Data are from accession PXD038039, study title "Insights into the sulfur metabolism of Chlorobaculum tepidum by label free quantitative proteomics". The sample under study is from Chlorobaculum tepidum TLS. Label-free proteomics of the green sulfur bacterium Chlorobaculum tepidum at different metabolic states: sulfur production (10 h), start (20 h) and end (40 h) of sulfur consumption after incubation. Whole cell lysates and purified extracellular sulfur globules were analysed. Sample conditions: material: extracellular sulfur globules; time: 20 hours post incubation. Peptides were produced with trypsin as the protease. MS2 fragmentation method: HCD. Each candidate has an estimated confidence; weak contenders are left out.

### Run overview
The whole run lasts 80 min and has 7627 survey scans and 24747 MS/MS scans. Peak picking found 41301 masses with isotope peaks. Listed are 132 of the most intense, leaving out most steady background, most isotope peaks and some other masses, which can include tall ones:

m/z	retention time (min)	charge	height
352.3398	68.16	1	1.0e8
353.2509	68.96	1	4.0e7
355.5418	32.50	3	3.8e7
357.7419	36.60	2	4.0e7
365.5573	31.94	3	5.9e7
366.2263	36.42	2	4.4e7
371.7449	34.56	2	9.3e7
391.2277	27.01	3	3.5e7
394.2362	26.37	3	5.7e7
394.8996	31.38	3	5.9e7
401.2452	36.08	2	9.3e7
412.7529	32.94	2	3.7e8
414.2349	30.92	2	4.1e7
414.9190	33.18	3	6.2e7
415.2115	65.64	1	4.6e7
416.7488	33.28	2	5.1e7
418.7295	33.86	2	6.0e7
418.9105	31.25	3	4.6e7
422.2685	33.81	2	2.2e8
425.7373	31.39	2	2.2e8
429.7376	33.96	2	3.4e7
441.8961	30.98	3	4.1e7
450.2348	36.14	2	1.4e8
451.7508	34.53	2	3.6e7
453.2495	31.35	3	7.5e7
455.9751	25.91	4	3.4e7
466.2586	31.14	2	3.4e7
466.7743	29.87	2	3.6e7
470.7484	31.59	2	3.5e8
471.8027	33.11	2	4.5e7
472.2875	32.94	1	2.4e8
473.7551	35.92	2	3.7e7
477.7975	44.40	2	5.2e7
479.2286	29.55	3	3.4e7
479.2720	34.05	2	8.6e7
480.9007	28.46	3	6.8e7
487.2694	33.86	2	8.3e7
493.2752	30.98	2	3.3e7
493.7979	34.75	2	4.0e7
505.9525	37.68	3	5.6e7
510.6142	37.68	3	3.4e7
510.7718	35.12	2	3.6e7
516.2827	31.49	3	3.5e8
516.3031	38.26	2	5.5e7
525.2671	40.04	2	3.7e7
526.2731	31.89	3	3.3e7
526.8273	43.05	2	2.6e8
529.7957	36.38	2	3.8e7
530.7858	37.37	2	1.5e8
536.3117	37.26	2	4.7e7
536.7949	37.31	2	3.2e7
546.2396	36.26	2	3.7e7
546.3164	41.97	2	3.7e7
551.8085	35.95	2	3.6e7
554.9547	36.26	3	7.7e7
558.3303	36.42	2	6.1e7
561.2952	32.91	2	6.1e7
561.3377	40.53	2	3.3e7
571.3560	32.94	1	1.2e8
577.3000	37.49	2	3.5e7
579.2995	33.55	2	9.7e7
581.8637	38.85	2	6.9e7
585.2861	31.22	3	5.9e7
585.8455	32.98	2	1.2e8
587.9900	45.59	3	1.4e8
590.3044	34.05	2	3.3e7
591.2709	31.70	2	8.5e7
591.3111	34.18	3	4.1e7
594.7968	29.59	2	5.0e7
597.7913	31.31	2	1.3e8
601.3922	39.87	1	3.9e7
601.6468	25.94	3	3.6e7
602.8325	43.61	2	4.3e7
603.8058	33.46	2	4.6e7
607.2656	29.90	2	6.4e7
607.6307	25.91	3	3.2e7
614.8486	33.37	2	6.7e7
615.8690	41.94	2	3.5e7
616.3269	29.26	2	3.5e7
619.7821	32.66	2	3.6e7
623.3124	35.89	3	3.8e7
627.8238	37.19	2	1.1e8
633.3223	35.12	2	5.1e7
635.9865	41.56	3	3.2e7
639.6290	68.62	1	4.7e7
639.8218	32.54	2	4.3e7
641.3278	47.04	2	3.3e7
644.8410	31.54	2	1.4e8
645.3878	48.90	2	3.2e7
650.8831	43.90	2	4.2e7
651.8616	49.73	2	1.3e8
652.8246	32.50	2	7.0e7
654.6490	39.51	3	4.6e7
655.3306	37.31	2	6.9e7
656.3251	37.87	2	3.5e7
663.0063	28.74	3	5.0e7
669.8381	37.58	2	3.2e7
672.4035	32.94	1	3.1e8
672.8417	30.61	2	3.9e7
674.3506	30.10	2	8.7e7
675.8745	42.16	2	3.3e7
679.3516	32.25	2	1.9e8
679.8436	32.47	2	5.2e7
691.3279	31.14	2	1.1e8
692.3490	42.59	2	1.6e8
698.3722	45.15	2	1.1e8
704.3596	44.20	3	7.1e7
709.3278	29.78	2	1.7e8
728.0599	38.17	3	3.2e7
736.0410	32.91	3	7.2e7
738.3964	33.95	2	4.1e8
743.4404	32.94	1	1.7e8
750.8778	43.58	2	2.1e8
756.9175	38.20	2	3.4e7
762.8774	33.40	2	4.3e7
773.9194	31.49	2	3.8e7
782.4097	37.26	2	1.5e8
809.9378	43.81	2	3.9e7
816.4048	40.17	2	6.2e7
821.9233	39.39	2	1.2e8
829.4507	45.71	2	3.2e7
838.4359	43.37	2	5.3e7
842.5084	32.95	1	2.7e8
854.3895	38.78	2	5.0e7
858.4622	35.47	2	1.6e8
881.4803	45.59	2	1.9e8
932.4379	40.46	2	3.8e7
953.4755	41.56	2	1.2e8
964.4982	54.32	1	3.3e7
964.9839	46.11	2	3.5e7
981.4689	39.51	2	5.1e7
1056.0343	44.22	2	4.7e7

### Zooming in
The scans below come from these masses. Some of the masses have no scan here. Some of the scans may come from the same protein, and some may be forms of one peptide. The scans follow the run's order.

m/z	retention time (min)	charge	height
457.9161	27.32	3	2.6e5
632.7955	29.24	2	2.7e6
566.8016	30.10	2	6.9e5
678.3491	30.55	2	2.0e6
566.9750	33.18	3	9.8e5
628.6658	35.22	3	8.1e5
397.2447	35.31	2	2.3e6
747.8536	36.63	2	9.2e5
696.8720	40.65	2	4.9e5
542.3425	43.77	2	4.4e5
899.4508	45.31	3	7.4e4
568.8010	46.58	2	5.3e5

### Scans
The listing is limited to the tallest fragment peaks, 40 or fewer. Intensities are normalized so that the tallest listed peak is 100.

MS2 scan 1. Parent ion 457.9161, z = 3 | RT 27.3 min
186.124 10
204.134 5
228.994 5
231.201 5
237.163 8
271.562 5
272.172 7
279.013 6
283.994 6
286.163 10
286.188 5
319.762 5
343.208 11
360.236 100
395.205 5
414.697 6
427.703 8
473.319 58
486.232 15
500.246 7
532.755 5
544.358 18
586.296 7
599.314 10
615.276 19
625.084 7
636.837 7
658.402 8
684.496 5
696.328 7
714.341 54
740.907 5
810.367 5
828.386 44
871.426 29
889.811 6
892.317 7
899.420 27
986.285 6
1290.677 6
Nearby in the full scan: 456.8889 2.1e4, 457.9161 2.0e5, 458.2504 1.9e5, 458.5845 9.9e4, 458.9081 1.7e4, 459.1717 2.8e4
Peptide: VDRDIDNAIGKR 99%
From: Lipoprotein (CT1723, Q8KBR1)
Assignments: 186.124 is int(GK) | 237.163 is y_4++ | 286.188 is y_2-NH3 | 343.208 is a_3 | 360.236 is y_3 | 414.697 is b_7++ | 473.319 is y_4 | 486.232 is b_4 | 500.246 is int(DRDI) | 544.358 is y_5 | 599.314 is b_5 | 636.837 is y_11++ | 658.402 is y_6 | 696.328 is b_6-H2O | 714.341 is b_6 | 810.367 is b_7-H2O | 828.386 is b_7 | 871.426 is a_8 | 899.420 is b_8

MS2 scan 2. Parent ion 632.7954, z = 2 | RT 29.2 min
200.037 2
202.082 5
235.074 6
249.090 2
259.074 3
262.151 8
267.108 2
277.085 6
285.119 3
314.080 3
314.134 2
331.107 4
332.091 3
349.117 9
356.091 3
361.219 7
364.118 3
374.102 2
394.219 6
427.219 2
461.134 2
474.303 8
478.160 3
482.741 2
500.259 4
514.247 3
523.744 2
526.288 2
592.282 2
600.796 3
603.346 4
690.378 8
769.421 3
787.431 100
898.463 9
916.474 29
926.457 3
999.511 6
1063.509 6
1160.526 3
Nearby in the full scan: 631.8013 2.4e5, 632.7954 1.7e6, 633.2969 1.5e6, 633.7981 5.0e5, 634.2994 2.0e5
Peptide: NSM[Oxidation]EPSELVSR 99%
From: Flavinylation-associated cytochrome domain-containing protein (CT0275, Q8KFP7)
Assignments: 202.082 is b_2 | 235.074 is int(SM[Oxidation]) | 249.090 is int(M[Oxidation]E-CO) | 259.074 is int(M[Oxidation]E-H2O) | 262.151 is y_2 | 277.085 is int(M[Oxidation]E) | 285.119 is b_3-CH4SO | 314.134 is int(EPS) | 331.107 is b_3-H2O | 332.091 is b_3-NH3 | 349.117 is b_3 | 361.219 is y_3 | 364.118 is int(SM[Oxidation]E) | 394.219 is y_7++ | 427.219 is int(PSEL) | 461.134 is b_4-NH3 | 474.303 is y_4 | 478.160 is b_4 | 523.744 is y_9-NH3++ | 526.288 is int(PSELV) | 600.796 is parent-CH4SO++ | 603.346 is y_5 | 690.378 is y_6 | 769.421 is y_7-H2O | 787.431 is y_7 | 898.463 is y_8-H2O | 916.474 is y_8 | 999.511 is y_9-CH4SO | 1063.509 is y_9

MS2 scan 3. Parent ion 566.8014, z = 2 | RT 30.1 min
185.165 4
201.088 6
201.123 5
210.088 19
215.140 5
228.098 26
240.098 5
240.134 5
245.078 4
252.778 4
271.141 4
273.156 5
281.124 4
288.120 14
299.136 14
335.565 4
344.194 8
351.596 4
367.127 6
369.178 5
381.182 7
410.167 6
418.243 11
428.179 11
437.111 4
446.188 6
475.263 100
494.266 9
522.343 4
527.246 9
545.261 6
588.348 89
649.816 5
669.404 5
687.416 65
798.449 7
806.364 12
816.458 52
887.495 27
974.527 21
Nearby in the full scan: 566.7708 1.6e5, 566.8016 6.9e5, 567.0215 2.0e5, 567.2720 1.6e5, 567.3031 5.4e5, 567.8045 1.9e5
Peptide: GTSAEVLGTAAR 99%
From: Heat-inducible transcription repressor HrcA (hrcA, Q8KCD6)
Assignments: 201.088 is int(AE) | 228.098 is b_3-H2O | 288.120 is int(SAE) | 299.136 is b_4-H2O | 418.243 is y_4 | 428.179 is b_5-H2O | 446.188 is b_5 | 475.263 is y_5 | 527.246 is b_6-H2O | 545.261 is b_6 | 588.348 is y_6 | 669.404 is y_7-H2O | 687.416 is y_7 | 798.449 is y_8-H2O | 816.458 is y_8 | 887.495 is y_9 | 974.527 is y_10

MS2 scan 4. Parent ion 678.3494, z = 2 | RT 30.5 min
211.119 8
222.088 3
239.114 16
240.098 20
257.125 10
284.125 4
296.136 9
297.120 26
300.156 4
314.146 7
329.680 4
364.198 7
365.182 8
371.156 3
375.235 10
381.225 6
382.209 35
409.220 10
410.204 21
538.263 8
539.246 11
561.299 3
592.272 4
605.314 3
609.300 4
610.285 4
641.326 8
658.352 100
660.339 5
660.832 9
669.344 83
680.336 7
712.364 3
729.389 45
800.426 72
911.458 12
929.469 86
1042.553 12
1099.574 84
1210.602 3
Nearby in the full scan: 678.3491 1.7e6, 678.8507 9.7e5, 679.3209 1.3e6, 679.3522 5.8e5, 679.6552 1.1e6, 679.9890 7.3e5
Peptide: QQGIEAAPGESIR 99%
From: Flavinylation-associated cytochrome domain-containing protein (CT0275, Q8KFP7)
Assignments: 239.114 is b_2-H2O | 240.098 is b_2-NH3 | 257.125 is b_2 | 284.125 is int(PGE) | 296.136 is b_3-H2O | 297.120 is b_3-NH3 | 300.156 is int(GIE) | 314.146 is b_3 | 329.680 is y_6++ | 371.156 is int(PGES) | 375.235 is y_3 | 409.220 is b_4-H2O | 410.204 is b_4-NH3 | 538.263 is b_5-H2O | 539.246 is b_5-NH3 | 561.299 is y_5 | 605.314 is y_12-H2O++ | 609.300 is b_6-H2O | 610.285 is b_6-NH3 | 641.326 is y_6-NH3 | 658.352 is y_6 | 669.344 is parent-H2O++ | 680.336 is b_7-H2O | 712.364 is y_7-NH3 | 729.389 is y_7 | 800.426 is y_8 | 911.458 is y_9-H2O | 929.469 is y_9 | 1042.553 is y_10 | 1099.574 is y_11 | 1210.602 is y_12-NH3

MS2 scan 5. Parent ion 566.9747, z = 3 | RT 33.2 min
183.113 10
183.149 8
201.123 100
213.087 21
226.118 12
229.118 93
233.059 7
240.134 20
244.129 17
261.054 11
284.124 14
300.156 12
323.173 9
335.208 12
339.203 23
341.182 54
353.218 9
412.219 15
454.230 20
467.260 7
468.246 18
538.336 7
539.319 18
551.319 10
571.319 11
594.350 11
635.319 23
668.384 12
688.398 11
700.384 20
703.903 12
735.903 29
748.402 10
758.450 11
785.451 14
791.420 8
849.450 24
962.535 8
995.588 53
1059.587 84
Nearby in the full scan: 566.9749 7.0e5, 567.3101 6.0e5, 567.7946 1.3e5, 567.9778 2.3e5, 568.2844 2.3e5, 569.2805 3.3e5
Peptide: VEAPDKPITINM[Oxidation]NIK 99%
From: Lipoprotein (CT1723, Q8KBR1)
Assignments: 201.123 is a_2 | 213.087 is int(PD) | 229.118 is b_2 | 244.129 is int(DK) | 284.124 is int(APD) | 300.156 is b_3 | 341.182 is int(PDK) | 412.219 is int(APDK) | 467.260 is b_9-H2O++ | 539.319 is int(PITIN) | 551.319 is int(PDKPI) | 571.319 is y_5-CH4SO | 594.350 is y_10++ | 635.319 is y_5 | 668.384 is y_12-CH4SO++ | 700.384 is y_12++ | 703.903 is y_13-CH4SO++ | 735.903 is y_13++ | 748.402 is y_6 | 785.451 is y_7-CH4SO | 791.420 is y_14-H2O++ | 849.450 is y_7 | 962.535 is y_8 | 995.588 is y_9-CH4SO | 1059.587 is y_9

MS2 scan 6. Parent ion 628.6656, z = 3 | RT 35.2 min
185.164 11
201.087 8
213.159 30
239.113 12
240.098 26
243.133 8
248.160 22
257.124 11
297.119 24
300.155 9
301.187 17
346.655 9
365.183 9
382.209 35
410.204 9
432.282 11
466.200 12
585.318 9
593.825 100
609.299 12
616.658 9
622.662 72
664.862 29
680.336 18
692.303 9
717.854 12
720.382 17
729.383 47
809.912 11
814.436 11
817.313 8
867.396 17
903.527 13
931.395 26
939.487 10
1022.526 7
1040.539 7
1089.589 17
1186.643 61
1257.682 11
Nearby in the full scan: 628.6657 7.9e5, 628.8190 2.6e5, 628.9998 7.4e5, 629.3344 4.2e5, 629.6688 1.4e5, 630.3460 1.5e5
Against scan 4, the neutral mass is about 528.29 Da heavier. The peaks in common include scan 4's b_2. Shifted by that mass, divided by the ion's charge: that scan's y_3 to 903.527 (y_8 here), y_5 to 1089.589 (y_10 here), y_6 to 1186.643 (y_11 here), y_6++ to 593.825 (y_11++ here), y_7 to 1257.682 (y_12 here).
Peptide: QQGIEAAPGESIRDIATK 99%
From: Flavinylation-associated cytochrome domain-containing protein (CT0275, Q8KFP7)
Assignments: 201.087 is int(EA) | 239.113 is b_2-H2O | 240.098 is b_2-NH3 | 243.133 is int(IE) | 248.160 is y_2 | 257.124 is b_2 | 297.119 is b_3-NH3 | 300.155 is int(GIE) | 301.187 is y_3-H2O | 410.204 is b_4-NH3 | 432.282 is y_4 | 585.318 is y_11-NH3++ | 593.825 is y_11++ | 609.299 is b_6-H2O | 622.662 is parent-H2O+++ | 664.862 is y_13++ | 680.336 is b_7-H2O | 717.854 is b_14-H2O++ | 720.382 is y_14-H2O++ | 729.383 is y_14++ | 809.912 is b_16-H2O++ | 814.436 is y_16++ | 903.527 is y_8 | 1089.589 is y_10 | 1186.643 is y_11 | 1257.682 is y_12

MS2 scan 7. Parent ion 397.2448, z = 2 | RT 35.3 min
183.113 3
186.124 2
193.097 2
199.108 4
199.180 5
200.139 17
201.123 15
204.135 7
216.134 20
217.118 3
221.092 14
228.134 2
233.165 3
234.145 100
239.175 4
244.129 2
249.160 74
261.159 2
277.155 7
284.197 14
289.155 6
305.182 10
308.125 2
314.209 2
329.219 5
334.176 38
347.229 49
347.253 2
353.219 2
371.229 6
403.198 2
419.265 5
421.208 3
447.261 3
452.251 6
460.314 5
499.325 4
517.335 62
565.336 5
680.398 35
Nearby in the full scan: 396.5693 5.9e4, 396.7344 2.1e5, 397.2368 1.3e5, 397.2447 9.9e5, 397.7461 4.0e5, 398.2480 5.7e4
Peptide: LYGIISK 99%
From: Flavinylation-associated cytochrome domain-containing protein (CT0275, Q8KFP7)
Assignments: 183.113 is int(IS-H2O) | 193.097 is int(YG-CO) | 201.123 is int(IS) | 216.134 is y_2-H2O | 217.118 is y_2-NH3 | 221.092 is int(YG) | 234.145 is y_2 | 249.160 is a_2 | 277.155 is b_2 | 284.197 is int(GII) | 314.209 is int(IIS) | 329.219 is y_3-H2O | 334.176 is b_3 | 347.229 is y_3 | 371.229 is int(GIIS) | 419.265 is a_4 | 447.261 is b_4 | 460.314 is y_4 | 499.325 is y_5-H2O | 517.335 is y_5 | 680.398 is y_6

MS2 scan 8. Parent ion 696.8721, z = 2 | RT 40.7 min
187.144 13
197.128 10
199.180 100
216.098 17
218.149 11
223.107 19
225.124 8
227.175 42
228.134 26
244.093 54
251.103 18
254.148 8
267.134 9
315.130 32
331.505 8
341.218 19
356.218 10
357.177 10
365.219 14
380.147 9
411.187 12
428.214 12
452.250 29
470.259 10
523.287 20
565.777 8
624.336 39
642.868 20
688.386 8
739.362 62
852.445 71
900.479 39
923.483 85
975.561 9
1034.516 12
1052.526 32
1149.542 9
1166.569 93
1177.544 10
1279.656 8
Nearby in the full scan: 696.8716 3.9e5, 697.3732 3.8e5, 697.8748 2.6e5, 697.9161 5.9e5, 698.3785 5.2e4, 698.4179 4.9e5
Peptide: LLNEALDTASFAK 99%
From: DNA polymerase III, epsilon subunit (dnaQ, Q8KDK8)
Assignments: 199.180 is a_2 | 216.098 is int(NE-CO) | 218.149 is y_2 | 227.175 is b_2 | 228.134 is int(LN) | 244.093 is int(NE) | 315.130 is int(NEA) | 341.218 is b_3 | 357.177 is int(LNE) | 365.219 is y_3 | 428.214 is int(LNEA) | 452.250 is y_4 | 470.259 is b_4 | 523.287 is y_5 | 624.336 is y_6 | 739.362 is y_7 | 852.445 is y_8 | 923.483 is y_9 | 1034.516 is y_10-H2O | 1052.526 is y_10 | 1149.542 is y_11-NH3 | 1166.569 is y_11 | 1279.656 is y_12

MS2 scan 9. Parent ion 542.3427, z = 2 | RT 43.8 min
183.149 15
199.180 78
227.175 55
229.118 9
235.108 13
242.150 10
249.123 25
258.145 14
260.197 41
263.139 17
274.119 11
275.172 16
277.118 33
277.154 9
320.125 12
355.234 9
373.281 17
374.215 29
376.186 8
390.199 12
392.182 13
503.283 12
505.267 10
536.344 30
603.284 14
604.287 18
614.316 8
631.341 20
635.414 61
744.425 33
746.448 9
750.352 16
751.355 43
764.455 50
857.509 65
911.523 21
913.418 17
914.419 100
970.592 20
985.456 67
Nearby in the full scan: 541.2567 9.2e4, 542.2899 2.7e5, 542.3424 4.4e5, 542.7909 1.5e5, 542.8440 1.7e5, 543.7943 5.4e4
Peptide: ILLLQIDQK 99%
From: Alpha-1,4-glucan:maltose-1-phosphate maltosyltransferase (glgE, Q8KAR6)
Assignments: 199.180 is a_2 | 227.175 is b_2 | 258.145 is y_2-NH3 | 275.172 is y_2 | 355.234 is int(LLQ) | 390.199 is y_3 | 503.283 is y_4 | 614.316 is y_5-NH3 | 631.341 is y_5 | 744.425 is y_6 | 857.509 is y_7 | 970.592 is y_8

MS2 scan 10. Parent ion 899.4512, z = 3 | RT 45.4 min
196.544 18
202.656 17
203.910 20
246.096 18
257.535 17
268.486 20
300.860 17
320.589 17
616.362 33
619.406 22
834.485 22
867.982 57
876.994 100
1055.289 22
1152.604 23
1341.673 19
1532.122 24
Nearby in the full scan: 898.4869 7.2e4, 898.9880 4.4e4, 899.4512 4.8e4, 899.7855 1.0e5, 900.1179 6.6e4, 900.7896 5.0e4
Peptide: no peptide assigned

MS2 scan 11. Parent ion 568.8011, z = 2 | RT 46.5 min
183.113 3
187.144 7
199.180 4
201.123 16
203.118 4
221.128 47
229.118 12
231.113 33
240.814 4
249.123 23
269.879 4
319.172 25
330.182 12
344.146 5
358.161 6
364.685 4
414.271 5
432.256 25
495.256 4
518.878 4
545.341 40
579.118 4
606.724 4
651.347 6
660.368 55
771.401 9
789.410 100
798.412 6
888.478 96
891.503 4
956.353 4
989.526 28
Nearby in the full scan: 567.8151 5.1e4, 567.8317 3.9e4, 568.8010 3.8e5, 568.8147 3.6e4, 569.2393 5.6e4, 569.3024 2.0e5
Peptide: FTVEDLISGR 99%
From: Alpha-1,4-glucan:maltose-1-phosphate maltosyltransferase (glgE, Q8KAR6)
Assignments: 183.113 is int(TV-H2O) | 201.123 is int(TV) | 221.128 is a_2 | 229.118 is int(VE) | 231.113 is b_2-H2O | 249.123 is b_2 | 319.172 is y_3 | 330.182 is b_3-H2O | 344.146 is int(VED) | 358.161 is int(EDL) | 432.256 is y_4 | 545.341 is y_5 | 660.368 is y_6 | 771.401 is y_7-H2O | 789.410 is y_7 | 888.478 is y_8 | 989.526 is y_9

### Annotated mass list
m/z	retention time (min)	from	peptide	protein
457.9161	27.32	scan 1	VDRDIDNAIGKR	Lipoprotein (Q8KBR1)
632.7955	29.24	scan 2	NSM[Oxidation]EPSELVSR	Flavinylation-associated cytochrome domain-containing protein (Q8KFP7)
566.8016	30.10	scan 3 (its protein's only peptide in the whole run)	GTSAEVLGTAAR	hrcA (rests on one peptide)
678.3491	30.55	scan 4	QQGIEAAPGESIR	Flavinylation-associated cytochrome domain-containing protein (Q8KFP7)
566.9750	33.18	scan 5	VEAPDKPITINM[Oxidation]NIK	Lipoprotein (Q8KBR1)
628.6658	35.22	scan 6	QQGIEAAPGESIRDIATK	Flavinylation-associated cytochrome domain-containing protein (Q8KFP7)
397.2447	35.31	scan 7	LYGIISK	Flavinylation-associated cytochrome domain-containing protein (Q8KFP7)
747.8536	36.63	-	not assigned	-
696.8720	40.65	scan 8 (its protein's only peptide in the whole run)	LLNEALDTASFAK	dnaQ (rests on one peptide)
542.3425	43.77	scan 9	ILLLQIDQK	glgE
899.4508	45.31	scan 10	not assigned	-
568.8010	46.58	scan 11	FTVEDLISGR	glgE

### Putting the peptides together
- Scans 1 and 5: 2 peptides of Lipoprotein (CT1723, Q8KBR1). These scans cover residues 63-77 and 86-97 of its 101 residues.
- Scans 2, 4, 6 and 7: 4 peptides of Flavinylation-associated cytochrome domain-containing protein (CT0275, Q8KFP7). These scans cover residues 200-206 and 243-271 of its 279 residues.
- Scans 9 and 11: 2 peptides of Alpha-1,4-glucan:maltose-1-phosphate maltosyltransferase (glgE, Q8KAR6). These scans cover residues 197-205 and 632-641 of its 670 residues.